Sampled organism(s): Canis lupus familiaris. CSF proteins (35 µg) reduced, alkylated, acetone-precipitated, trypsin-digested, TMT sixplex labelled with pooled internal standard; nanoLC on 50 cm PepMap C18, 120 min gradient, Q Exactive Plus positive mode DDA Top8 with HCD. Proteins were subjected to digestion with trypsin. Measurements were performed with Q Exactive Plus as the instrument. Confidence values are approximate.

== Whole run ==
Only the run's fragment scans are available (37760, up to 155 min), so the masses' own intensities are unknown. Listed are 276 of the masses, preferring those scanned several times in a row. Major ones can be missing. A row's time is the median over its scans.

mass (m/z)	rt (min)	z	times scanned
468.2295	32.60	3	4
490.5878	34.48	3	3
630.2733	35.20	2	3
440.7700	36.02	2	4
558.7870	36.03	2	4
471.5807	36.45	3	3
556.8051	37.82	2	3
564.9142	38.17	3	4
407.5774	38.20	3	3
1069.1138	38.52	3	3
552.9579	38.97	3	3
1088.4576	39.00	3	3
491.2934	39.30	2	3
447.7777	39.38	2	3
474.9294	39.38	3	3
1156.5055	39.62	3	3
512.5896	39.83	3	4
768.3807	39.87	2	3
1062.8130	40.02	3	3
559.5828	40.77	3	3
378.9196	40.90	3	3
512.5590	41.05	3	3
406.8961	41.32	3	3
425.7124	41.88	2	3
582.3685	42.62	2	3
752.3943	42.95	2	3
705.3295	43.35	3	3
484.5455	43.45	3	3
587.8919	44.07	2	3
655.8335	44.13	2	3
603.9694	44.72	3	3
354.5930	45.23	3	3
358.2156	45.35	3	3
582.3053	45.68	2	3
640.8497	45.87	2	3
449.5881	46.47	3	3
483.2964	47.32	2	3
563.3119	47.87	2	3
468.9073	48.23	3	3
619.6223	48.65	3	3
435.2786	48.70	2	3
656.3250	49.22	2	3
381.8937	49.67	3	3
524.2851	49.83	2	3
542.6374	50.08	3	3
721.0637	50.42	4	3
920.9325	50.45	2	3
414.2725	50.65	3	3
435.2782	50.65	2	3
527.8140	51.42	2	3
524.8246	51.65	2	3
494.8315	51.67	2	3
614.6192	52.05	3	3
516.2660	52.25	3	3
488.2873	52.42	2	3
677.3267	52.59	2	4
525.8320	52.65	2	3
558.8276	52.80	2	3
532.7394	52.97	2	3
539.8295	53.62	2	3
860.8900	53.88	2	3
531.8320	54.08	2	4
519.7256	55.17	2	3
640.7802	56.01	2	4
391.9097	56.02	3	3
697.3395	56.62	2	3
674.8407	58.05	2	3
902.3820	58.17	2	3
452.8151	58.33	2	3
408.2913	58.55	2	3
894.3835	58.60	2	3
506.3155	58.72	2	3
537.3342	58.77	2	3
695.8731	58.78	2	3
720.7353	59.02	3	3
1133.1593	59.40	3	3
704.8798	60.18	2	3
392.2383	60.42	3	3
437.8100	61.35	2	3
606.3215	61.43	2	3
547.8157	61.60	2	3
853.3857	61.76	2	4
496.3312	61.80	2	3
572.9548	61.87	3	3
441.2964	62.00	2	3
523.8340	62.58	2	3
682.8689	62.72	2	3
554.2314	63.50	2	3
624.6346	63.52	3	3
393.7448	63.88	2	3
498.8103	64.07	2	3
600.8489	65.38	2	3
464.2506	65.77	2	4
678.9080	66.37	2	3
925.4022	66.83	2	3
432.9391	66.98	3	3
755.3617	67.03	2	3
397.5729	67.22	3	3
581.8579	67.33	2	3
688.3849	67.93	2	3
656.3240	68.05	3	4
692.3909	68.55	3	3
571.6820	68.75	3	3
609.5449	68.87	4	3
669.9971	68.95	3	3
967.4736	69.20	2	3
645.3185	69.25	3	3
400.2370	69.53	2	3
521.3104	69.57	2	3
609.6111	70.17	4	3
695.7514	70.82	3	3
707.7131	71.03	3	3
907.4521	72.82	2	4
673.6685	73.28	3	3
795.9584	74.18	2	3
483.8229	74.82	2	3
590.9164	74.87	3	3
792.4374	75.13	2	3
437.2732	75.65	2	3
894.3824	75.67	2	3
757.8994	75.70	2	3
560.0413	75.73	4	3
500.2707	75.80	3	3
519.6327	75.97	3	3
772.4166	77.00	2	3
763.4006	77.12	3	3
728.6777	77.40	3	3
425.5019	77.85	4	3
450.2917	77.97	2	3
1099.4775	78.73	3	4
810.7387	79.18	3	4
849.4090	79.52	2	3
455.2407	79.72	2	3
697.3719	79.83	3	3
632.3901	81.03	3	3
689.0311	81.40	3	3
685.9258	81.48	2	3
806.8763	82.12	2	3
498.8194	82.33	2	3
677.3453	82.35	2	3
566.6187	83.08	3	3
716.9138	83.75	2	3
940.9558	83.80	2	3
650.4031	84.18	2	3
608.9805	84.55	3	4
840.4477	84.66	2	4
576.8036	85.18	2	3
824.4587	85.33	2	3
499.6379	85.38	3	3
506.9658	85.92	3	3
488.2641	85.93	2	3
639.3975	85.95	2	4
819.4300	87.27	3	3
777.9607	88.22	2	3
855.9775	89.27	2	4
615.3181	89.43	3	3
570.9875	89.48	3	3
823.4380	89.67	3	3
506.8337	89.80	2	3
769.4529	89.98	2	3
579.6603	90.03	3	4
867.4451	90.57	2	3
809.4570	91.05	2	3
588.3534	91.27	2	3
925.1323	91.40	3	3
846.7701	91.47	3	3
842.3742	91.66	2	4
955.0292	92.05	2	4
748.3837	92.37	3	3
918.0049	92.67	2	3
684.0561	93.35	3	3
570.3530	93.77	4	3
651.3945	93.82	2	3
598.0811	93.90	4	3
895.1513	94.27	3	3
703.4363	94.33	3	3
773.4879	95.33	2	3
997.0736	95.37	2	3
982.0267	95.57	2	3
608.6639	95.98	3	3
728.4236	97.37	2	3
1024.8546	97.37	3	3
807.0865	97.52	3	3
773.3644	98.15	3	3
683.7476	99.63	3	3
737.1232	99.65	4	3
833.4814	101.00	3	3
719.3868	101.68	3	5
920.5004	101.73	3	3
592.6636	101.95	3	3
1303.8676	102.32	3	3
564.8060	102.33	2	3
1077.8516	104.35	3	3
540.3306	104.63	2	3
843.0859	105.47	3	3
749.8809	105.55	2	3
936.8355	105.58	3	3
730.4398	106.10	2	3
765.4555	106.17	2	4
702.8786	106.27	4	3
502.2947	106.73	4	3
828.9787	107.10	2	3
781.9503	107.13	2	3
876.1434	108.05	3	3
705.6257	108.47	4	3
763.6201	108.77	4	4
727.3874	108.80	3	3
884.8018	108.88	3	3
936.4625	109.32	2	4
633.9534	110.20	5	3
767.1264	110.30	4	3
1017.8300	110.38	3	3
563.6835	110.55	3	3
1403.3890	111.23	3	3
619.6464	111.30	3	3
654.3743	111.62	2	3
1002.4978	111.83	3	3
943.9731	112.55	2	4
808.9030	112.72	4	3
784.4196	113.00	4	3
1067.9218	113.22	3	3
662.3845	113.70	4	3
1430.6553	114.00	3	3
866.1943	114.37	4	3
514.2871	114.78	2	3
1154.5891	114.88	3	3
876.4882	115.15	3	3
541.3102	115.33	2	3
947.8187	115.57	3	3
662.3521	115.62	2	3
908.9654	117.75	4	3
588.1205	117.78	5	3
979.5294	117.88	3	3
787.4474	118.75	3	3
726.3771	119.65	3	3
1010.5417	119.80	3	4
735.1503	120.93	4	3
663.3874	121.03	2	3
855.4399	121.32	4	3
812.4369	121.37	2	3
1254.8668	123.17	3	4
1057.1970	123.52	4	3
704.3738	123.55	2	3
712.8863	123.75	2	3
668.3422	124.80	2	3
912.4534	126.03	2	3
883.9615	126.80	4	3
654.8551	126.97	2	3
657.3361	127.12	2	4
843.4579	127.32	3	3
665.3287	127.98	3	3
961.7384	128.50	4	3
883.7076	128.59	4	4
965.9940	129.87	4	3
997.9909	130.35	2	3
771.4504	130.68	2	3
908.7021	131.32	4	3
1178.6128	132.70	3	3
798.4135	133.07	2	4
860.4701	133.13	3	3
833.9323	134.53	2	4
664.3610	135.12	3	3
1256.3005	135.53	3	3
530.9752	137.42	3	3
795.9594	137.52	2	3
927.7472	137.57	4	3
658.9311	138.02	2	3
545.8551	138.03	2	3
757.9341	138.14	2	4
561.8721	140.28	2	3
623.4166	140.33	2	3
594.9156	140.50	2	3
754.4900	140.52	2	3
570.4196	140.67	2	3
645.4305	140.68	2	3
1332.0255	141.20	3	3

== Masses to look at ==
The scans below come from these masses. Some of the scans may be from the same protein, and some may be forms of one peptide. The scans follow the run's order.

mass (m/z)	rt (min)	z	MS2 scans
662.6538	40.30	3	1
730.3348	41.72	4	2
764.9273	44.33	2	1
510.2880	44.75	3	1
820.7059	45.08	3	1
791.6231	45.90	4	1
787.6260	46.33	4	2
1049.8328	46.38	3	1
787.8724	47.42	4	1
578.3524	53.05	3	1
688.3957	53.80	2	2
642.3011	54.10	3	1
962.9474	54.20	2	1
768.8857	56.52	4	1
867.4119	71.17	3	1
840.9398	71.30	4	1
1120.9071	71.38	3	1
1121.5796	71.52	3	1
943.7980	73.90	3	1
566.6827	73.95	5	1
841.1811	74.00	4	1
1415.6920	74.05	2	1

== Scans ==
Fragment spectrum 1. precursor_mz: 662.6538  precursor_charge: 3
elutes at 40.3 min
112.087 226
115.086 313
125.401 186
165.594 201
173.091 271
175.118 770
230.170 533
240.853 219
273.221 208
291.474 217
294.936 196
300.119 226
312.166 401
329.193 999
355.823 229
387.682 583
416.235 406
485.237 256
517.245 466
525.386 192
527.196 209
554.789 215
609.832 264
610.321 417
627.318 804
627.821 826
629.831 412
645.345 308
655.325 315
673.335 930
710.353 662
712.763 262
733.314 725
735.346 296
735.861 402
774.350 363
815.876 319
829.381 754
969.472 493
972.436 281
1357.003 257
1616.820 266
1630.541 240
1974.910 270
ID: (tmt)-DGDTDGARPQASQEPGR, 90%
From: Chromogranin-A (A0A8C0LS36)
Annotated peaks: {"immonium R-NH3": 112.087, "y1": 175.118, "cleaved tag": 230.170, "y3-NH3": 312.166, "y3": 329.193, "y9++": 485.237, "b3": 517.245, "y12++": 627.318, "y12++ M+1": 627.821, "b5": 733.314, "y14++": 735.346, "b14++": 829.381, "y9": 969.472}

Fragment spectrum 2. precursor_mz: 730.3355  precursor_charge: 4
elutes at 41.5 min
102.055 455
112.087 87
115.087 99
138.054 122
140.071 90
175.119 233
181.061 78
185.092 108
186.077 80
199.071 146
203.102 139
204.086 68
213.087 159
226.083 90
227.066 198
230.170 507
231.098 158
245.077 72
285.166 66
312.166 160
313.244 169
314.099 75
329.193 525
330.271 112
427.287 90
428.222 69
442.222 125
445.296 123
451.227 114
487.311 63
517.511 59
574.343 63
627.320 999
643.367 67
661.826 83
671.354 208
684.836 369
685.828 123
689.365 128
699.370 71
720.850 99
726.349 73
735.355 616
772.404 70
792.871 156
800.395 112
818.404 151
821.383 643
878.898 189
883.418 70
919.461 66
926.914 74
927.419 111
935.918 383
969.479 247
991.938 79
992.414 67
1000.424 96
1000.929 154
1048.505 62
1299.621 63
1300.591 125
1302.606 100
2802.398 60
Compared with scan 1, the neutral mass is about 932.37 Da heavier. Shared peaks include scan 1's y1, y3, y9, y12++ and y14++.
ID: EDSK(tmt)ETENDGDTDGARPQASQEPGR, 99%
From: Chromogranin-A (A0A8C0LS36)
Annotated peaks: {"a1": 102.055, "immonium R-NH3": 112.087, "y1": 175.119, "internal ET-CO": 203.102, "internal ET-H2O": 213.087, "b2-H2O": 227.066, "cleaved tag": 230.170, "internal ET": 231.098, "b2": 245.077, "internal GAR": 285.166, "y3-NH3": 312.166, "b3-H2O": 314.099, "y3": 329.193, "internal SK(tmt)-H2O": 427.287, "internal SK(tmt)": 445.296, "b6-H2O++": 451.227, "internal K(tmt)E": 487.311, "internal SK(tmt)E": 574.343, "y12++": 627.320, "b4-H2O": 671.354, "y13++": 684.836, "b4": 689.365, "y7-H2O": 726.349, "y14++": 735.355, "y15++": 792.871, "b5-H2O": 800.395, "b5": 818.404, "y16++": 821.383, "y17++": 878.898, "b6": 919.461, "y18-H2O++": 926.914, "y18-NH3++": 927.419, "y18++": 935.918, "y9": 969.479, "y19-NH3++": 991.938, "y19++": 1000.424, "y19++ M+1": 1000.929, "b7": 1048.505}

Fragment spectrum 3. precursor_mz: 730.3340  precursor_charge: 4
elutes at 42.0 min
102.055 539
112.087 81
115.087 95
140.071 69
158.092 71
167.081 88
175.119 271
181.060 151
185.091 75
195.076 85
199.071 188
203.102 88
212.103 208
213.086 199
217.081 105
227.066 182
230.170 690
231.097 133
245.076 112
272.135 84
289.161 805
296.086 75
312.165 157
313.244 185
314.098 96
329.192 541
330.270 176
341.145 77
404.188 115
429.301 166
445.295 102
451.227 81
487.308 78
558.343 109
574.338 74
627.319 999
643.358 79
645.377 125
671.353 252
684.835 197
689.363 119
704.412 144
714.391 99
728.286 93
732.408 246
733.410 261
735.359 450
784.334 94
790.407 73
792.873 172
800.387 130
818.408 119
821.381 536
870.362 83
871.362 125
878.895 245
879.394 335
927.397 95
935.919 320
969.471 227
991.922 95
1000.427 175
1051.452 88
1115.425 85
The same precursor as scan 2. Shared peaks include scan 2's y12++, y13++, y14++, y15++, y16++, y17++, y18++ and y19++.
ID: EDSK(tmt)ETENDGDTDGARPQASQEPGR, 99%
From: Chromogranin-A (A0A8C0LS36)
Annotated peaks: {"a1": 102.055, "immonium R-NH3": 112.087, "y1-NH3": 158.092, "y1": 175.119, "internal ET-CO": 203.102, "internal ET-H2O": 213.086, "a2": 217.081, "b2-H2O": 227.066, "cleaved tag": 230.170, "internal ET": 231.097, "b2": 245.076, "y3-NH3": 312.165, "b3-H2O": 314.098, "y3": 329.192, "internal SK(tmt)": 445.295, "b6-H2O++": 451.227, "internal K(tmt)E": 487.308, "internal SK(tmt)E": 574.338, "y12++": 627.319, "b4-H2O": 671.353, "y13++": 684.835, "b4": 689.363, "y14++": 735.359, "y15++": 792.873, "b5": 818.408, "y16++": 821.381, "y17++": 878.895, "y17++ M+1": 879.394, "y18-NH3++": 927.397, "y18++": 935.919, "y9": 969.471, "y19-NH3++": 991.922, "y19++": 1000.427}

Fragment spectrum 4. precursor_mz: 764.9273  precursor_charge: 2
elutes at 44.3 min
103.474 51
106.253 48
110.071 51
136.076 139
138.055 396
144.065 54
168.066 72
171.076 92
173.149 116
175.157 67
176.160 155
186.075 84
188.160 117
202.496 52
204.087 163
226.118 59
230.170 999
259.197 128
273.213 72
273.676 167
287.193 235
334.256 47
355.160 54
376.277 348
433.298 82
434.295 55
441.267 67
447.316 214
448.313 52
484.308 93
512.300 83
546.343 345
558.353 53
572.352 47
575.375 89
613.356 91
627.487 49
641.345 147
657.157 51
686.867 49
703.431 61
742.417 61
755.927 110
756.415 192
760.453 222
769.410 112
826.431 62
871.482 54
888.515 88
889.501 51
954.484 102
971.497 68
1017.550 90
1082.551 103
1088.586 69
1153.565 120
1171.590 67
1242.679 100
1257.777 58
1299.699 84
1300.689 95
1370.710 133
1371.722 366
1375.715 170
ID: (tmt)-GPGAEQGQQAK(tmt), 99%
From: Chromogranin-A (A0A8C0LS36)
Annotated peaks: {"internal PGA": 226.118, "cleaved tag": 230.170, "a1": 259.197, "b1": 287.193, "internal PGAE": 355.160, "y1": 376.277, "b3": 441.267, "y2": 447.316, "a4": 484.308, "b4": 512.300, "y3-NH3": 558.353, "y3": 575.375, "a5": 613.356, "b5": 641.345, "y4": 703.431, "parent-H2O++": 755.927, "parent-NH3++": 756.415, "y5": 760.453, "b6": 769.410, "b7": 826.431, "y6-NH3": 871.482, "y6": 888.515, "b8": 954.484, "y7": 1017.550, "b9": 1082.551, "y8": 1088.586, "b10": 1153.565, "y10": 1242.679}

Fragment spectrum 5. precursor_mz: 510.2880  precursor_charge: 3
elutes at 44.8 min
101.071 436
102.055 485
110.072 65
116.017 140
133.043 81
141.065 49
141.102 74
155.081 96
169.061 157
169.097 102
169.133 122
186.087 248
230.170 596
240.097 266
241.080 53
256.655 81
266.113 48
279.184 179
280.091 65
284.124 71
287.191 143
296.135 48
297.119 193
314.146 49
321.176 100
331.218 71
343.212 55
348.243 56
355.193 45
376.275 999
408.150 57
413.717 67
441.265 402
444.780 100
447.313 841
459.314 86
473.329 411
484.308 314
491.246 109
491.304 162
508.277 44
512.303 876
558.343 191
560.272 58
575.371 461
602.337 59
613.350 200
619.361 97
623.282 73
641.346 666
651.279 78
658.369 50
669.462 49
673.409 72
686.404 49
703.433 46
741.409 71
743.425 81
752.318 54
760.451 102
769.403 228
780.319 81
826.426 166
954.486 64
Same neutral mass as scan 4, in a different charge state and at about the same time. The peaks in common include scan 4's b6, b7, b8, y1, y2, y3, y4 and y5.
ID: (tmt)-GPGAEQGQQAK(tmt), 99%
From: Chromogranin-A (A0A8C0LS36)
Annotated peaks: {"immonium Q": 101.071, "immonium E": 102.055, "internal PG": 155.081, "internal QG": 186.087, "cleaved tag": 230.170, "b1": 287.191, "internal QGQ": 314.146, "y1": 376.275, "b3": 441.265, "y2": 447.313, "a4": 484.308, "b4": 512.303, "y3-NH3": 558.343, "y3": 575.371, "a5": 613.350, "b5": 641.346, "y4-NH3": 686.404, "y4": 703.433, "a6": 741.409, "y5-NH3": 743.425, "y5": 760.451, "b6": 769.403, "b7": 826.426, "b8": 954.486}

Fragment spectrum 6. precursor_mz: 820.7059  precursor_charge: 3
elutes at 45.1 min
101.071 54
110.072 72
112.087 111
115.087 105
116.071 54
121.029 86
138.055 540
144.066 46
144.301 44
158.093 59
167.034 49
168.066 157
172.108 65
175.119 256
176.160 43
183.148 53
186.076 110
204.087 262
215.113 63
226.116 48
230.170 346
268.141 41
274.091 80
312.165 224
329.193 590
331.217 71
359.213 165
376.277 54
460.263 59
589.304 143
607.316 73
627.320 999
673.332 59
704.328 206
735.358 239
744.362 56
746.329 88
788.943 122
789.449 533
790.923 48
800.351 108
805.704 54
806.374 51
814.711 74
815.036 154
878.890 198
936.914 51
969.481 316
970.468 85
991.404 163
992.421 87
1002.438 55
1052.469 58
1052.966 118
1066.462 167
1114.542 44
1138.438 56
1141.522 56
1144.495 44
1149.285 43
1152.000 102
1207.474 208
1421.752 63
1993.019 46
Compared with scan 3, the neutral mass is about 458.21 Da lighter. The peaks in common include that scan's y1, y3, y9, y12++, y14++ and y17++.
ID: (tmt)-ETEN(deam)DGDTDGARPQASQEPGR, 99%
From: Chromogranin-A (A0A8C0LS36)
Annotated peaks: {"immonium Q": 101.071, "immonium R-NH3": 112.087, "y1-NH3": 158.093, "y1": 175.119, "y2-NH3": 215.113, "internal PQ": 226.116, "cleaved tag": 230.170, "y3-NH3": 312.165, "y3": 329.193, "a1": 331.217, "b1": 359.213, "b2": 460.263, "b3": 589.304, "y12++": 627.320, "y6": 673.332, "b4": 704.328, "y14++": 735.358, "y7": 744.362, "b12++": 746.329, "parent-H2O+++": 814.711, "parent-NH3+++": 815.036, "y17++": 878.890, "y9": 969.481, "b7": 991.404, "y19-NH3++": 992.421, "b18++": 1066.462, "b9": 1207.474}

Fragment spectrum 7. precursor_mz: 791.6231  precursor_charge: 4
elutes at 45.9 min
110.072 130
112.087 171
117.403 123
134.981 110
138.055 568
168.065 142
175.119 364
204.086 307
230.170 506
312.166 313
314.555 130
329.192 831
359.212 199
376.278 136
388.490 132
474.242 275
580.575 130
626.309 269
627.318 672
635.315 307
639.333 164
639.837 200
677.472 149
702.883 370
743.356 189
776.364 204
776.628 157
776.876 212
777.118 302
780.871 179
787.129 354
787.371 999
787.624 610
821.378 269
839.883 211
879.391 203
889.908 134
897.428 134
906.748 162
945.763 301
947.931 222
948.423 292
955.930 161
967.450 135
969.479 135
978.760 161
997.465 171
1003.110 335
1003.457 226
ID: no reliable match

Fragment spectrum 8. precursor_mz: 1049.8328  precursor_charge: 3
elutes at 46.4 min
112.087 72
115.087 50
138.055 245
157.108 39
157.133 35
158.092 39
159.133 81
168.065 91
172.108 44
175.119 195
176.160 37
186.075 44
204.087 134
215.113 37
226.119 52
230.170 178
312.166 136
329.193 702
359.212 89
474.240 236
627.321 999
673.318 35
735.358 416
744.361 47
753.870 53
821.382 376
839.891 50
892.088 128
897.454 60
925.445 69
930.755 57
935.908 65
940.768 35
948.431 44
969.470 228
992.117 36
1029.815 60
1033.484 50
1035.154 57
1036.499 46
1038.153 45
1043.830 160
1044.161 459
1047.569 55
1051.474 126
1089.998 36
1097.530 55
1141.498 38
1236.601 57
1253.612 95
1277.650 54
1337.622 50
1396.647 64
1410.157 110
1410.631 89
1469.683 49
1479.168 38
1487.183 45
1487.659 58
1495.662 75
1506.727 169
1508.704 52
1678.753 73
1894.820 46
Compared with scan 2, this peptide measures about 229.16 Da heavier. Recurring here: scan 2's y1, y3, y9, y12++, y14++, y16++ and y18++. Moved by the same mass: that scan's b2 to 474.240, b5 to 1047.569, b7 to 1277.650.
ID: (tmt)-EDSK(tmt)ETENDGDTDGARPQASQEPGR, 99%
From: Chromogranin-A (A0A8C0LS36)
Annotated peaks: {"immonium R-NH3": 112.087, "y1-H2O": 157.108, "y1-NH3": 158.092, "y1": 175.119, "y2-NH3": 215.113, "internal PQ": 226.119, "cleaved tag": 230.170, "y3-NH3": 312.166, "y3": 329.193, "b1": 359.212, "b2": 474.240, "y12++": 627.321, "y6": 673.318, "y14++": 735.358, "y7": 744.361, "b9++": 753.870, "y16++": 821.382, "b11++": 839.891, "y23+++": 892.088, "y18++": 935.908, "y9": 969.470, "parent-H2O+++": 1043.830, "parent-NH3+++": 1044.161, "b5": 1047.569, "b16++": 1089.998, "y12-NH3": 1236.601, "y12": 1253.612, "b7": 1277.650, "y23++": 1337.622, "b22++": 1410.157, "y14": 1469.683, "b24++": 1487.183, "b9": 1506.727, "b11": 1678.753, "b13": 1894.820}

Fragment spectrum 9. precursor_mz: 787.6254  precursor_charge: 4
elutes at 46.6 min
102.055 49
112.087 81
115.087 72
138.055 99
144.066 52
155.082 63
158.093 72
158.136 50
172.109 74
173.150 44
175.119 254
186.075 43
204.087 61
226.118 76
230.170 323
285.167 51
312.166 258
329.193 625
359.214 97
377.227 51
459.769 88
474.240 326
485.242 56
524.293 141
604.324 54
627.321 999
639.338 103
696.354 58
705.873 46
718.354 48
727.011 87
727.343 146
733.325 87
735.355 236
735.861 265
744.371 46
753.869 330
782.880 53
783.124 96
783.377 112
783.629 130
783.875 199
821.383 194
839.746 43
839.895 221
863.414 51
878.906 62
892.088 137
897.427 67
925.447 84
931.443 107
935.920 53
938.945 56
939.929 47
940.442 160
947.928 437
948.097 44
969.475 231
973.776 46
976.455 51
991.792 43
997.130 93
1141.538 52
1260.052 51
The same neutral mass as scan 8, in a different charge state and at about the same time. The peaks in common include that scan's y3, y7, y9, y12++, y14++, y16++, y18++ and y23+++.
ID: (tmt)-EDSK(tmt)ETENDGDTDGARPQASQEPGR, 99%
From: Chromogranin-A (A0A8C0LS36)
Annotated peaks: {"immonium E": 102.055, "immonium R-NH3": 112.087, "internal PG": 155.082, "y1-NH3": 158.093, "y1": 175.119, "internal PQ": 226.118, "cleaved tag": 230.170, "internal GAR": 285.167, "y3-NH3": 312.166, "y3": 329.193, "b1": 359.214, "b4++": 459.769, "b2": 474.240, "y9++": 485.242, "b5++": 524.293, "y12++": 627.321, "b7++": 639.338, "b8++": 696.354, "b16+++": 727.011, "y7-NH3": 727.343, "y14++": 735.355, "y14++ M+1": 735.861, "y7": 744.371, "b9++": 753.869, "parent-H2O++++": 783.124, "parent-NH3++++": 783.377, "parent-NH3++++ M+1": 783.629, "y15-H2O++": 783.875, "y16++": 821.383, "b11++": 839.895, "y17++": 878.906, "y23+++": 892.088, "b21+++": 897.427, "y18++": 935.920, "b22+++": 940.442, "b13++": 947.928, "y9": 969.475, "b14++": 976.455, "b24+++": 991.792}

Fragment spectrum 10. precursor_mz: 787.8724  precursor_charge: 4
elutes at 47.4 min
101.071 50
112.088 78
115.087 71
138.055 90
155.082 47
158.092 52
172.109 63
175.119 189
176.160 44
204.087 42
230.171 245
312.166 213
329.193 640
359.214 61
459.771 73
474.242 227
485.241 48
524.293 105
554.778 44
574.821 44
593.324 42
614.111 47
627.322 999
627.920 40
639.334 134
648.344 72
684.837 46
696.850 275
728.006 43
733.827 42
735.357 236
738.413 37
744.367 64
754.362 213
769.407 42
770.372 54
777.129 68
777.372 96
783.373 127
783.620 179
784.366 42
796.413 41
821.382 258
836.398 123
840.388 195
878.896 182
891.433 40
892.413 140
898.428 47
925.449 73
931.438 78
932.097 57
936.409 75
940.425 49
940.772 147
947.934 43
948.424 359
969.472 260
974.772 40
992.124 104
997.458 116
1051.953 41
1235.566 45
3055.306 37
Against scan 8, the neutral mass is about 0.98 Da heavier. Recurring here: scan 8's b2, y1, y3, y7, y9, y12++, y14++ and y16++. Shifted by that mass, divided by the ion's charge: scan 8's b9++ to 754.362, b11++ to 840.388, y18++ to 936.409, y23+++ to 892.413.
ID: (tmt)-EDSK(tmt)ETEN(deam)DGDTDGARPQASQEPGR, 99%
From: Chromogranin-A (A0A8C0LS36)
Annotated peaks: {"immonium Q": 101.071, "immonium R-NH3": 112.088, "internal PG": 155.082, "y1-NH3": 158.092, "y1": 175.119, "cleaved tag": 230.171, "y3-NH3": 312.166, "y3": 329.193, "b1": 359.214, "b4++": 459.771, "b2": 474.242, "y9++": 485.241, "b5++": 524.293, "y10-NH3++": 554.778, "b6++": 574.821, "y12++": 627.322, "b7++": 639.334, "y13++": 684.837, "b8++": 696.850, "y14++": 735.357, "y7": 744.367, "b9++": 754.362, "parent-H2O++++": 783.373, "parent-NH3++++": 783.620, "y15-NH3++": 784.366, "y16++": 821.382, "b11++": 840.388, "y17++": 878.896, "y23+++": 892.413, "y18++": 936.409, "b22+++": 940.772, "b13++": 948.424, "y9": 969.472, "b24+++": 992.124}

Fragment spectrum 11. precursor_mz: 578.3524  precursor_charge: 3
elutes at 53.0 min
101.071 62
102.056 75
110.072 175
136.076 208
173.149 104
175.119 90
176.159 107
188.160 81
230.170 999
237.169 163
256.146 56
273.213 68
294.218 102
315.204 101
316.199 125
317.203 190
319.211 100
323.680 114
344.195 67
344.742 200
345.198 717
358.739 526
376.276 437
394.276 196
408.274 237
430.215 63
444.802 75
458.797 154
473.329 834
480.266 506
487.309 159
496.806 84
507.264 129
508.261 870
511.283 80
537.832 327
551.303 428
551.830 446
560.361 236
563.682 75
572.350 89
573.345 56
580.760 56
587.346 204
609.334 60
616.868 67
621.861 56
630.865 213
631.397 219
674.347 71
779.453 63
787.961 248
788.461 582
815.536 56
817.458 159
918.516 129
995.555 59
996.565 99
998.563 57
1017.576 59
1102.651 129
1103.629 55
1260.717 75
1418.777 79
ID: (tmt)-K(tmt)EVTGEASPK(tmt), 99%
From: Chromogranin-A (A0A8C0LS36)
Annotated peaks: {"immonium E": 102.056, "cleaved tag": 230.170, "y2++": 237.169, "b1++": 294.218, "y4++": 316.199, "b2++": 358.739, "y1": 376.276, "b3++": 408.274, "b4++": 458.797, "y2": 473.329, "b5++": 487.309, "b6++": 551.830, "y3": 560.361, "parent-H2O+++": 572.350, "b7++": 587.346, "b8-H2O++": 621.861, "b8++": 630.865, "y4": 631.397, "b3": 815.536, "y6": 817.458, "y7": 918.516, "y8": 1017.576, "b6": 1102.651, "b8": 1260.717}

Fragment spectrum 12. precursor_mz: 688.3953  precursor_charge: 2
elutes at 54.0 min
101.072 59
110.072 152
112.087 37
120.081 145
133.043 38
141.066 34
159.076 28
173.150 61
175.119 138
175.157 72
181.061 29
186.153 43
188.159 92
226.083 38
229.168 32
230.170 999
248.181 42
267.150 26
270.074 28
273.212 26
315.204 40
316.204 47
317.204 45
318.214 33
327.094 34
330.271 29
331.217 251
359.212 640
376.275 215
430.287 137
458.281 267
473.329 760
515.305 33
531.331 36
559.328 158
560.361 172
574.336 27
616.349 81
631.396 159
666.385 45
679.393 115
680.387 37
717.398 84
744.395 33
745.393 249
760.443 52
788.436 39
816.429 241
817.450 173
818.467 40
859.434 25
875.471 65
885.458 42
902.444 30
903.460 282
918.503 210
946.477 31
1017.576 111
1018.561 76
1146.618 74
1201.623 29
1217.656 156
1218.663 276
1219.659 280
Compared with scan 11, this peptide measures about 357.26 Da lighter. The peaks in common include that scan's y1, y2, y3, y4, y4++, y7 and y8. Shifted by that mass: scan 11's b3 to 458.281 (b2 here), b6 to 745.393 (b5 here), b8 to 903.460 (b7 here).
ID: (tmt)-EVTGEASPK(tmt), 99%
From: Chromogranin-A (A0A8C0LS36)
Annotated peaks: {"internal TG-H2O": 141.066, "internal TG": 159.076, "cleaved tag": 230.170, "y4++": 316.204, "a1": 331.217, "b1": 359.212, "y1": 376.275, "a2": 430.287, "b2": 458.281, "y2": 473.329, "a3": 531.331, "b3": 559.328, "y3": 560.361, "b4": 616.349, "y4": 631.396, "parent-H2O++": 679.393, "a5": 717.398, "b5": 745.393, "y5": 760.443, "a6": 788.436, "b6": 816.429, "a7": 875.471, "b7-H2O": 885.458, "b7": 903.460, "y7": 918.503, "y8": 1017.576}

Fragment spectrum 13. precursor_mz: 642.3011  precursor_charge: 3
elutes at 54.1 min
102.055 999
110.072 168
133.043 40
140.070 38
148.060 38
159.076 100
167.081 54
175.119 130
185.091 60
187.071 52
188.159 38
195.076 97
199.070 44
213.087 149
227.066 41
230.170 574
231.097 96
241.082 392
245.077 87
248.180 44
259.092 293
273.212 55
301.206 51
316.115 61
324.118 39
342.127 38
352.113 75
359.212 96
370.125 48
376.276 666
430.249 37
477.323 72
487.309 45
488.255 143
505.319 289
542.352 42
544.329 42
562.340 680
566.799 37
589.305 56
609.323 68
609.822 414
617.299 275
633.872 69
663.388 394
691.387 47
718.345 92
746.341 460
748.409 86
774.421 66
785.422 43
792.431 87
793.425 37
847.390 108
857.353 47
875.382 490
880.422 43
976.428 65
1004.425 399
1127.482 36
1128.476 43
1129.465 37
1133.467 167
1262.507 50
ID: (tmt)-EEEEEEEETGEK(tmt), 99%
From: Chromogranin-A (A0A8C0LS36)
Annotated peaks: {"immonium E": 102.055, "internal TG": 159.076, "internal GE": 187.071, "internal ET-H2O": 213.087, "cleaved tag": 230.170, "internal ET": 231.097, "internal EE-H2O": 241.082, "internal EE": 259.092, "b1": 359.212, "y1": 376.276, "y2-H2O": 487.309, "b2": 488.255, "y2": 505.319, "y3-H2O": 544.329, "y3": 562.340, "a3": 589.305, "b3": 617.299, "y4": 663.388, "a4": 718.345, "b4": 746.341, "y5-H2O": 774.421, "y5": 792.431, "a5": 847.390, "b5": 875.382, "a6": 976.428, "b6": 1004.425, "b7": 1133.467, "b8": 1262.507}

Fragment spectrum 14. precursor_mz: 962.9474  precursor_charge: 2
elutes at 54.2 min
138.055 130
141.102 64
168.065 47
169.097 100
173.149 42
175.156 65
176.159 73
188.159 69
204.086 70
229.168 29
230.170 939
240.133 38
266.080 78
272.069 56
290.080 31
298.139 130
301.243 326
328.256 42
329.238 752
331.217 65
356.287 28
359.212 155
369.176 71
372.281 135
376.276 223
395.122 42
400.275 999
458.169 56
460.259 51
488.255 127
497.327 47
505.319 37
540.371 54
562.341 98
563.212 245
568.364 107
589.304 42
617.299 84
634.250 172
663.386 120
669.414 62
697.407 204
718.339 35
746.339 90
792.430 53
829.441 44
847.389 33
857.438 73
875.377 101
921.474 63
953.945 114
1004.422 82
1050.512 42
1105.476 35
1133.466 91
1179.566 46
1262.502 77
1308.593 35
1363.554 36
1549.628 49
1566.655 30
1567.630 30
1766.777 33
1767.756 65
Same neutral mass as scan 13, in a different charge state and at about the same time. Shared peaks include that scan's b6, b7, b8, y1, y2, y3, y4 and y5.
ID: (tmt)-EEEEEEEETGEK(tmt), 99%
From: Chromogranin-A (A0A8C0LS36)
Annotated peaks: {"cleaved tag": 230.170, "a1": 331.217, "b1": 359.212, "y1": 376.276, "a2": 460.259, "b2": 488.255, "y2": 505.319, "y3": 562.341, "a3": 589.304, "b3": 617.299, "y4": 663.386, "a4": 718.339, "b4": 746.339, "y5": 792.430, "a5": 847.389, "b5": 875.377, "y6": 921.474, "parent-H2O++": 953.945, "b6": 1004.422, "y7": 1050.512, "a7": 1105.476, "b7": 1133.466, "y8": 1179.566, "b8": 1262.502, "y9": 1308.593, "b9": 1363.554, "b11": 1549.628}

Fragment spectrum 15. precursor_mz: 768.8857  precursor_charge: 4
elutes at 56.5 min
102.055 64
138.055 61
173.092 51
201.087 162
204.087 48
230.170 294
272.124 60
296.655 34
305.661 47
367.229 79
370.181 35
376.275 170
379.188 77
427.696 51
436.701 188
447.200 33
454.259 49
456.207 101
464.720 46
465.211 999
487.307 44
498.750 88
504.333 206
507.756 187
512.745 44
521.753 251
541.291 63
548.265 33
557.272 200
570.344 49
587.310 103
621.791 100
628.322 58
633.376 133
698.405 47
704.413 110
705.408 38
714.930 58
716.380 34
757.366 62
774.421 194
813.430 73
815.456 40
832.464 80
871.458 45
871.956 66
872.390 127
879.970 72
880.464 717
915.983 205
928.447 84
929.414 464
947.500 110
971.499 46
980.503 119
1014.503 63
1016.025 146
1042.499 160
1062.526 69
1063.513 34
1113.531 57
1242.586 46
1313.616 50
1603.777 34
ID: (tmt)-HSSSEDGLAEAPDK(tmt)QN(deam)DQAEQK(tmt), 98%
From: Chromogranin-A (A0A8C0LS36)
Annotated peaks: {"immonium E": 102.055, "internal AE-CO": 173.092, "internal AE": 201.087, "cleaved tag": 230.170, "internal AEA": 272.124, "b4-H2O++": 305.661, "b1": 367.229, "b5-H2O++": 370.181, "y1": 376.275, "b5++": 379.188, "b6-H2O++": 427.696, "b6++": 436.701, "b2": 454.259, "b7-H2O++": 456.207, "b7++": 465.211, "y2-NH3": 487.307, "y2": 504.333, "b8-H2O++": 512.745, "b8++": 521.753, "b3": 541.291, "b9-H2O++": 548.265, "b9++": 557.272, "internal PDK(tmt)": 570.344, "y11+++": 587.310, "b10++": 621.791, "b4": 628.322, "y3": 633.376, "internal PDK(tmt)Q": 698.405, "y4": 704.413, "internal DK(tmt)QN(deam)": 716.380, "b5": 757.366, "y9++": 774.421, "internal PDK(tmt)QN(deam)": 813.430, "y5": 832.464, "y11-H2O++": 871.458, "y11-NH3++": 871.956, "b6": 872.390, "y11++": 880.464, "y12++": 915.983, "b7": 929.414, "y6": 947.500, "y13-H2O++": 971.499, "y13++": 980.503, "a8": 1014.503, "y14++": 1016.025, "b8": 1042.499, "y7": 1062.526, "b16++": 1063.513, "b9": 1113.531, "b10": 1242.586, "b11": 1313.616}

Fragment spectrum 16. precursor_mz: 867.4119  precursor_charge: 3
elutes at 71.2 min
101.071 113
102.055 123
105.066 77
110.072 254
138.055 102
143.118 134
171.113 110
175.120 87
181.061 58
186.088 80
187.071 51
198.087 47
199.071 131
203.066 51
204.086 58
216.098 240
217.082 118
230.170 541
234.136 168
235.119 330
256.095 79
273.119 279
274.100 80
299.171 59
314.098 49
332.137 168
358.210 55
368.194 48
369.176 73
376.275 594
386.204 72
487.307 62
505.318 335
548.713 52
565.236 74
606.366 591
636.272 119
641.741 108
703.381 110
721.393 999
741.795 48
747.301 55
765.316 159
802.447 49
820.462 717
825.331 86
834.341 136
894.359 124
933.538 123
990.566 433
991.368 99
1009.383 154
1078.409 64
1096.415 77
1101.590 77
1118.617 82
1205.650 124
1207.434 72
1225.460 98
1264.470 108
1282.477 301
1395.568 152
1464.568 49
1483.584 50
ID: HPDSQAEEDSEGLSQGLVDTEK(tmt), 99%
From: Chromogranin-A (A0A8C0LS36)
Annotated peaks: {"immonium Q": 101.071, "immonium E": 102.055, "immonium H": 110.072, "internal GL-CO": 143.118, "internal GL": 171.113, "internal QG": 186.088, "internal EG": 187.071, "internal SQ-H2O": 198.087, "internal SE-H2O": 199.071, "internal DS": 203.066, "internal SQ": 216.098, "internal SE": 217.082, "cleaved tag": 230.170, "b2": 235.119, "internal SQG": 273.119, "internal QGL": 299.171, "b3-H2O": 332.137, "y1": 376.275, "internal GLSQ": 386.204, "y2-H2O": 487.307, "y2": 505.318, "b10++": 548.713, "b5": 565.236, "y3": 606.366, "b6": 636.272, "b12++": 641.741, "y4-H2O": 703.381, "y4": 721.393, "b14++": 741.795, "b7-H2O": 747.301, "b7": 765.316, "y5-H2O": 802.447, "y5": 820.462, "b16-H2O++": 825.331, "b16++": 834.341, "b8": 894.359, "y6": 933.538, "y7": 990.566, "b9-H2O": 991.368, "b9": 1009.383, "b10-H2O": 1078.409, "b10": 1096.415, "y8-NH3": 1101.590, "y8": 1118.617, "y9": 1205.650, "b11": 1225.460, "b12-H2O": 1264.470, "b12": 1282.477, "b13": 1395.568}

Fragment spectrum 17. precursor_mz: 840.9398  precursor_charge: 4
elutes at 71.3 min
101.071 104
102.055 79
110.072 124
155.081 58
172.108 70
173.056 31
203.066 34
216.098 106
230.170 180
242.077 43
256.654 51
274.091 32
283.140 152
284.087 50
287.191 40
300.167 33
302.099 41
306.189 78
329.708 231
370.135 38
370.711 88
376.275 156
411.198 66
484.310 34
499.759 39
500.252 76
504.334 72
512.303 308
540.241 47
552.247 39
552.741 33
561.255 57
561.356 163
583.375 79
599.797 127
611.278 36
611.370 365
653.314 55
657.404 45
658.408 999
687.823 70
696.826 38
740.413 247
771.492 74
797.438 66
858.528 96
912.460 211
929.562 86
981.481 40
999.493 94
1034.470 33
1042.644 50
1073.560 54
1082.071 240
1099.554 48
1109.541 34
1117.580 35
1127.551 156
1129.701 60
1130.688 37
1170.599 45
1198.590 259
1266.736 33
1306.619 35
ID: (tmt)-GPQVEGDSQAPGQQEAANTHSLASLPGQK(tmt), 90%
From: Chromogranin-A (A0A8C0LS36)
Annotated peaks: {"immonium Q": 101.071, "immonium E": 102.055, "immonium H": 110.072, "internal PG": 155.081, "internal GD": 173.056, "internal DS": 203.066, "internal SQ": 216.098, "cleaved tag": 230.170, "internal PGQ": 283.140, "internal EGD-H2O": 284.087, "b1": 287.191, "internal EGD": 302.099, "y4++": 329.708, "y1": 376.275, "internal PGQQ": 411.198, "a3": 484.310, "y2": 504.334, "b3": 512.303, "internal PGQQE": 540.241, "y3": 561.356, "a4": 583.375, "internal PGQQEA": 611.278, "b4": 611.370, "y4": 658.408, "b5": 740.413, "y5": 771.492, "b6": 797.438, "y6": 858.528, "b7": 912.460, "y7": 929.562, "b8-H2O": 981.481, "b8": 999.493, "y8": 1042.644, "y19-NH3++": 1073.560, "y19++": 1082.071, "a9": 1099.554, "b9-H2O": 1109.541, "y20++": 1117.580, "b9": 1127.551, "a10": 1170.599, "b10": 1198.590, "y10": 1266.736}

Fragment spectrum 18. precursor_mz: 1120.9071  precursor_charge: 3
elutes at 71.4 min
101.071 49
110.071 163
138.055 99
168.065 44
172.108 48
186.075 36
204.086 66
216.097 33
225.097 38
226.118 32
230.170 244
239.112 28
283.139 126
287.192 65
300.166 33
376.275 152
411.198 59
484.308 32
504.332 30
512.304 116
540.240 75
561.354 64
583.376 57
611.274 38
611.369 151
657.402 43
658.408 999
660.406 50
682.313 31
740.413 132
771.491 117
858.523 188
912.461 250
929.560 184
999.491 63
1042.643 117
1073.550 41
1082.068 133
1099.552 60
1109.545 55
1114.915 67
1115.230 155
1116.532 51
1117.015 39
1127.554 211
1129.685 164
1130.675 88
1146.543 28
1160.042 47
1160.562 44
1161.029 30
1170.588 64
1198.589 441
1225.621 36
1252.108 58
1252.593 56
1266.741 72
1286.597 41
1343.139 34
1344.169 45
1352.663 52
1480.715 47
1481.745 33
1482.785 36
Same neutral mass as scan 17, at another charge and at about the same time. Recurring here: that scan's y3, y4, y5, y6, y7, y8, y10 and y19++.
ID: (tmt)-GPQVEGDSQAPGQQEAANTHSLASLPGQK(tmt), 99%
From: Chromogranin-A (A0A8C0LS36)
Annotated peaks: {"immonium Q": 101.071, "immonium H": 110.071, "internal SQ": 216.097, "internal HS": 225.097, "internal PQ": 226.118, "cleaved tag": 230.170, "internal TH": 239.112, "internal PGQ": 283.139, "b1": 287.192, "y1": 376.275, "internal PGQQ": 411.198, "a3": 484.308, "y2": 504.332, "b3": 512.304, "internal PGQQE": 540.240, "y3": 561.354, "a4": 583.376, "internal PGQQEA": 611.274, "b4": 611.369, "y4": 658.408, "b5": 740.413, "y5": 771.491, "y6": 858.523, "b7": 912.461, "y7": 929.560, "b8": 999.491, "y8": 1042.643, "y19-NH3++": 1073.550, "y19++": 1082.068, "a9": 1099.552, "b9-H2O": 1109.545, "parent-H2O+++": 1114.915, "parent-NH3+++": 1115.230, "b20++": 1116.532, "b9": 1127.554, "y9": 1129.685, "b21++": 1160.042, "a10": 1170.588, "b10": 1198.589, "b23++": 1252.108, "y10": 1266.741, "b24-H2O++": 1286.597, "b25-H2O++": 1343.139, "b12": 1352.663, "b13": 1480.715}

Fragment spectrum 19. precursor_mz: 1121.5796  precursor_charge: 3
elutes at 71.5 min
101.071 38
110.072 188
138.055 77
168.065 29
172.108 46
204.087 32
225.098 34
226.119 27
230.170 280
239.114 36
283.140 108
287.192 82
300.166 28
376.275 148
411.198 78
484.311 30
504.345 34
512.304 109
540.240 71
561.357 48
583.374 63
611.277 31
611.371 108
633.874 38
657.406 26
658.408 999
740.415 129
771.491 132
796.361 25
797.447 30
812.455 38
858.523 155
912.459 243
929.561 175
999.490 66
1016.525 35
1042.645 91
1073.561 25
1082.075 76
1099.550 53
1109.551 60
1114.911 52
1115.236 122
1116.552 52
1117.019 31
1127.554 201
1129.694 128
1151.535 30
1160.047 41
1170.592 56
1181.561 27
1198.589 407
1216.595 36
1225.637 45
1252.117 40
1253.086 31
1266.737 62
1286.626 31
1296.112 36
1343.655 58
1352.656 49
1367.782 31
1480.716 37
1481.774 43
ID: (tmt)-GPQVEGDSQAPGQQEAANTHSLASLPGQK(tmt) as its M+2 isotope, 99%
From: Chromogranin-A (A0A8C0LS36)
Annotated peaks: {"immonium Q": 101.071, "immonium H": 110.072, "internal HS": 225.098, "internal PQ": 226.119, "cleaved tag": 230.170, "internal TH": 239.114, "internal PGQ": 283.140, "b1": 287.192, "y1": 376.275, "internal PGQQ": 411.198, "a3": 484.311, "b3": 512.304, "internal PGQQE": 540.240, "y3": 561.357, "a4": 583.374, "internal PGQQEA": 611.277, "b4": 611.371, "y10++": 633.874, "y4": 658.408, "b5": 740.415, "y5": 771.491, "y14++": 812.455, "y6": 858.523, "b7": 912.459, "y7": 929.561, "b8": 999.490, "y8": 1042.645, "y19-NH3++": 1073.561, "y19++": 1082.075, "a9": 1099.550, "b9-H2O": 1109.551, "parent-H2O+++": 1114.911, "parent-NH3+++": 1115.236, "b9": 1127.554, "b21-NH3++": 1151.535, "b21++": 1160.047, "a10": 1170.592, "b10-NH3": 1181.561, "b10": 1198.589, "b22++": 1216.595, "b23++": 1252.117, "y10": 1266.737, "b24-H2O++": 1286.626, "b25-NH3++": 1343.655, "b12": 1352.656, "y11": 1367.782, "b13": 1480.716}

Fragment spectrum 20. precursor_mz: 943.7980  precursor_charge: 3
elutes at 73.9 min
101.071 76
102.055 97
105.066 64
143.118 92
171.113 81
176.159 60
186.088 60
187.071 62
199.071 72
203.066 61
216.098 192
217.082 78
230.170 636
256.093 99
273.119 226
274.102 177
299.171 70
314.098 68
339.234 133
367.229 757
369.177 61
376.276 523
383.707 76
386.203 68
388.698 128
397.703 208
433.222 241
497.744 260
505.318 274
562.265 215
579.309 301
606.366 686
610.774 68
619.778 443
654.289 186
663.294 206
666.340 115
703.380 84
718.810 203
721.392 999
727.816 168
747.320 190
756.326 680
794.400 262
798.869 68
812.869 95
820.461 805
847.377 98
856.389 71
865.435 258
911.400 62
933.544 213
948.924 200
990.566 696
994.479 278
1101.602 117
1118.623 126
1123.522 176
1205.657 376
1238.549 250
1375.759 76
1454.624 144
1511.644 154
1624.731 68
Relative to scan 16, the neutral mass is about 229.16 Da heavier. The peaks in common include scan 16's y2, y3, y4, y5, y6, y7, y8 and y9. Moved by the same mass: scan 16's b5 to 794.400, b6 to 865.435, b7 to 994.479, b8 to 1123.522, b9 to 1238.549.
ID: (tmt)-HPDSQAEEDSEGLSQGLVDTEK(tmt), 99%
From: Chromogranin-A (A0A8C0LS36)
Annotated peaks: {"immonium Q": 101.071, "immonium E": 102.055, "internal GL-CO": 143.118, "internal GL": 171.113, "internal QG": 186.088, "internal EG": 187.071, "internal SE-H2O": 199.071, "internal DS": 203.066, "internal SQ": 216.098, "internal SE": 217.082, "cleaved tag": 230.170, "internal SEG-H2O": 256.093, "internal SQG": 273.119, "internal SEG": 274.102, "internal QGL": 299.171, "a1": 339.234, "b1": 367.229, "y1": 376.276, "internal GLSQ": 386.203, "b5-H2O++": 388.698, "b5++": 397.703, "b6++": 433.222, "b7++": 497.744, "y2": 505.318, "b8++": 562.265, "b3": 579.309, "y3": 606.366, "b9-H2O++": 610.774, "b9++": 619.778, "b10-H2O++": 654.289, "b10++": 663.294, "b4": 666.340, "y4-H2O": 703.380, "b11-H2O++": 718.810, "y4": 721.392, "b11++": 727.816, "b12-H2O++": 747.320, "b12++": 756.326, "b5": 794.400, "b13++": 812.869, "y5": 820.461, "b14-H2O++": 847.377, "b14++": 856.389, "b6": 865.435, "b15-H2O++": 911.400, "y6": 933.544, "b16++": 948.924, "y7": 990.566, "b7": 994.479, "y8-NH3": 1101.602, "y8": 1118.623, "b8": 1123.522, "y9": 1205.657, "b9": 1238.549, "y11": 1375.759, "b11": 1454.624, "b12": 1511.644, "b13": 1624.731}

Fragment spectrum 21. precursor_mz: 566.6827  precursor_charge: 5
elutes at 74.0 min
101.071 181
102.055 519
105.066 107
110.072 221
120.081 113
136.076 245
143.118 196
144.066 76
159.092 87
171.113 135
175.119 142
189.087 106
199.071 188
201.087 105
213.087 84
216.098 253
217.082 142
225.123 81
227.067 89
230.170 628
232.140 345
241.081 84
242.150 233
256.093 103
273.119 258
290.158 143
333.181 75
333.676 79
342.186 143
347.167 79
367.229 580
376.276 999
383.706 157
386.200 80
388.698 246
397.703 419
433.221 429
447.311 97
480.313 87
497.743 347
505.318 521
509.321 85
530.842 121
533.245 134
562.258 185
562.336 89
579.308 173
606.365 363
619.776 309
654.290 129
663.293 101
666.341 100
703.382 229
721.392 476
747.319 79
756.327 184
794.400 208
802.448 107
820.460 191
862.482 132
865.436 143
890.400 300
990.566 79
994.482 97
Same neutral mass as scan 20, in a different charge state and at about the same time. The peaks in common include that scan's b10++, b12++, y1, y2, y3, y4, y5 and y7.
ID: (tmt)-HPDSQAEEDSEGLSQGLVDTEK(tmt), 99%
From: Chromogranin-A (A0A8C0LS36)
Annotated peaks: {"immonium Q": 101.071, "immonium E": 102.055, "immonium H": 110.072, "internal GL-CO": 143.118, "internal GL": 171.113, "internal SE-CO": 189.087, "internal SE-H2O": 199.071, "internal AE": 201.087, "internal PD": 213.087, "internal SQ": 216.098, "internal SE": 217.082, "cleaved tag": 230.170, "internal SQG": 273.119, "b3++": 290.158, "b4++": 333.676, "b1": 367.229, "y1": 376.276, "b5-H2O++": 388.698, "b5++": 397.703, "b6++": 433.221, "b7++": 497.743, "y2": 505.318, "b8++": 562.258, "b3": 579.308, "y3": 606.365, "b9++": 619.776, "b10-H2O++": 654.290, "b10++": 663.293, "b4": 666.341, "y4-H2O": 703.382, "y4": 721.392, "b12-H2O++": 747.319, "b12++": 756.327, "b5": 794.400, "y5-H2O": 802.448, "y5": 820.460, "b6": 865.436, "y7": 990.566, "b7": 994.482}

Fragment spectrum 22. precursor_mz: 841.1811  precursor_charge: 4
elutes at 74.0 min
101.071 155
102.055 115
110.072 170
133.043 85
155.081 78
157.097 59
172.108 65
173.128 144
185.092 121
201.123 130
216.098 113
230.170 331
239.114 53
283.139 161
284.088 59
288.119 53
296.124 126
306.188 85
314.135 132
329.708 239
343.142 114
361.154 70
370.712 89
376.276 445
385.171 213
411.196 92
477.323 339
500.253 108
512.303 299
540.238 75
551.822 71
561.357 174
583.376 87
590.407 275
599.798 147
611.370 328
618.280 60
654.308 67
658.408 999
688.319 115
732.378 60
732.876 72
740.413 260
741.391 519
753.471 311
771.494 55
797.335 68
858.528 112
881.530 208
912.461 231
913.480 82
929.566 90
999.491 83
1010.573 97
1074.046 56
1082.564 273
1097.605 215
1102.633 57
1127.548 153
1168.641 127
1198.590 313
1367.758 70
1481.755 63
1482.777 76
Relative to scan 17, this peptide measures about 0.97 Da heavier. Shared peaks include scan 17's b10, y1, y3, y4, y4++, y5, y6 and y7. Moved by the same mass, divided by the ion's charge: that scan's y19++ to 1082.564.
ID: (tmt)-GPQVEGDSQAPGQQEAAN(deam)THSLASLPGQK(tmt), 60%; alternatively (tmt)-GPQVEGDSQAPGQQ(deam)EAANTHSLASLPGQK(tmt), 15%; alternatively (tmt)-GPQVEGDSQAPGQ(deam)QEAANTHSLASLPGQK(tmt), 15%
From: Chromogranin-A (A0A8C0LS36)
Annotated peaks, assuming the first: {"immonium Q": 101.071, "immonium E": 102.055, "immonium H": 110.072, "internal PG": 155.081, "internal SL-CO": 173.128, "internal SL": 201.123, "internal SQ": 216.098, "cleaved tag": 230.170, "internal TH": 239.114, "internal PGQ": 283.139, "internal AN(deam)T": 288.119, "y4++": 329.708, "y1": 376.276, "internal PGQQ": 411.196, "b3": 512.303, "internal PGQQE": 540.238, "y3": 561.357, "a4": 583.376, "b4": 611.370, "y4": 658.408, "b5": 740.413, "y5": 771.494, "y6": 858.528, "b7": 912.461, "y7": 929.566, "b8": 999.491, "y19-NH3++": 1074.046, "y19++": 1082.564, "b9": 1127.548, "b10": 1198.590}

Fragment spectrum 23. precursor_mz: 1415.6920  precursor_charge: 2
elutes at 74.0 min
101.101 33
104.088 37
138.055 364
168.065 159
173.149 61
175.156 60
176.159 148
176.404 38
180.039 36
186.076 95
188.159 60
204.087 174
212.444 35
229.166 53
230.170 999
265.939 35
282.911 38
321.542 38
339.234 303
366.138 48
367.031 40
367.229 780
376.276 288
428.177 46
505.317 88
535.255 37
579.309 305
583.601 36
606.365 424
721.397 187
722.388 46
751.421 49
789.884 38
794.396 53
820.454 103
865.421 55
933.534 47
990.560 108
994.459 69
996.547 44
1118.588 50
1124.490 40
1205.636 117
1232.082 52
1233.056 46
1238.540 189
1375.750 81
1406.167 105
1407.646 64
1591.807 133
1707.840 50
ID: (tmt)-HPDSQAEEDSEGLSQGLVDTEK(tmt) as its M+1 isotope, 99%
From: Chromogranin-A (A0A8C0LS36)
Annotated peaks: {"cleaved tag": 230.170, "a1": 339.234, "b1": 367.229, "y1": 376.276, "internal PDSQ": 428.177, "y2": 505.317, "b3": 579.309, "y3": 606.365, "y4": 721.397, "b5": 794.396, "y5": 820.454, "b6": 865.421, "y6": 933.534, "y7": 990.560, "b7": 994.459, "y9": 1205.636, "y21++": 1232.082, "b9": 1238.540, "y11": 1375.750, "parent-H2O++": 1406.167, "y13": 1591.807}

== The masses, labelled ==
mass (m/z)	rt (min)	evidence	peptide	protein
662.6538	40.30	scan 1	(tmt)-DGDTDGARPQASQEPGR	Chromogranin-A (A0A8C0LS36)
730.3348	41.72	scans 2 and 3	EDSK(tmt)ETENDGDTDGARPQASQEPGR	Chromogranin-A (A0A8C0LS36)
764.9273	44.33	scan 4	(tmt)-GPGAEQGQQAK(tmt)	Chromogranin-A (A0A8C0LS36)
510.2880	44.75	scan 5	(tmt)-GPGAEQGQQAK(tmt)	Chromogranin-A (A0A8C0LS36)
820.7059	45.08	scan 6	(tmt)-ETEN(deam)DGDTDGARPQASQEPGR	Chromogranin-A (A0A8C0LS36)
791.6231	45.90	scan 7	not assigned	-
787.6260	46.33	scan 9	(tmt)-EDSK(tmt)ETENDGDTDGARPQASQEPGR	Chromogranin-A (A0A8C0LS36)
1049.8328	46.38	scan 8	(tmt)-EDSK(tmt)ETENDGDTDGARPQASQEPGR	Chromogranin-A (A0A8C0LS36)
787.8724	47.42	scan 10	(tmt)-EDSK(tmt)ETEN(deam)DGDTDGARPQASQEPGR	Chromogranin-A (A0A8C0LS36)
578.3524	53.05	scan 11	(tmt)-K(tmt)EVTGEASPK(tmt)	Chromogranin-A (A0A8C0LS36)
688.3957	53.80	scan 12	(tmt)-EVTGEASPK(tmt)	Chromogranin-A (A0A8C0LS36)
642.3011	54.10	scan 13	(tmt)-EEEEEEEETGEK(tmt)	Chromogranin-A (A0A8C0LS36)
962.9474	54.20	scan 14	(tmt)-EEEEEEEETGEK(tmt)	Chromogranin-A (A0A8C0LS36)
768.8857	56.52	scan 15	(tmt)-HSSSEDGLAEAPDK(tmt)QN(deam)DQAEQK(tmt)	Chromogranin-A (A0A8C0LS36)
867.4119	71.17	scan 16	HPDSQAEEDSEGLSQGLVDTEK(tmt)	Chromogranin-A (A0A8C0LS36)
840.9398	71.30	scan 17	(tmt)-GPQVEGDSQAPGQQEAANTHSLASLPGQK(tmt)	Chromogranin-A (A0A8C0LS36)
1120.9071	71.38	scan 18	(tmt)-GPQVEGDSQAPGQQEAANTHSLASLPGQK(tmt)	Chromogranin-A (A0A8C0LS36)
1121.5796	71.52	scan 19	(tmt)-GPQVEGDSQAPGQQEAANTHSLASLPGQK(tmt) as its M+2 isotope	Chromogranin-A (A0A8C0LS36)
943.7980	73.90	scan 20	(tmt)-HPDSQAEEDSEGLSQGLVDTEK(tmt)	Chromogranin-A (A0A8C0LS36)
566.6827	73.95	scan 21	(tmt)-HPDSQAEEDSEGLSQGLVDTEK(tmt)	Chromogranin-A (A0A8C0LS36)
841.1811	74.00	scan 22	(tmt)-GPQVEGDSQAPGQQEAAN(deam)THSLASLPGQK(tmt) (uncertain)	Chromogranin-A (A0A8C0LS36)
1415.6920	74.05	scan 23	(tmt)-HPDSQAEEDSEGLSQGLVDTEK(tmt) as its M+1 isotope	Chromogranin-A (A0A8C0LS36)

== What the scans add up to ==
- Scans 1, 2, 3, 4, 5, 6, 8, 9, 10, 11, 12, 13, 14, 15, 16, 17, 18, 19, 20, 21, 22 and 23: 10 peptides of Chromogranin-A (A0A8C0LS36). These scans cover residues 408-438, 445-531 and 533-544 of its 762 residues.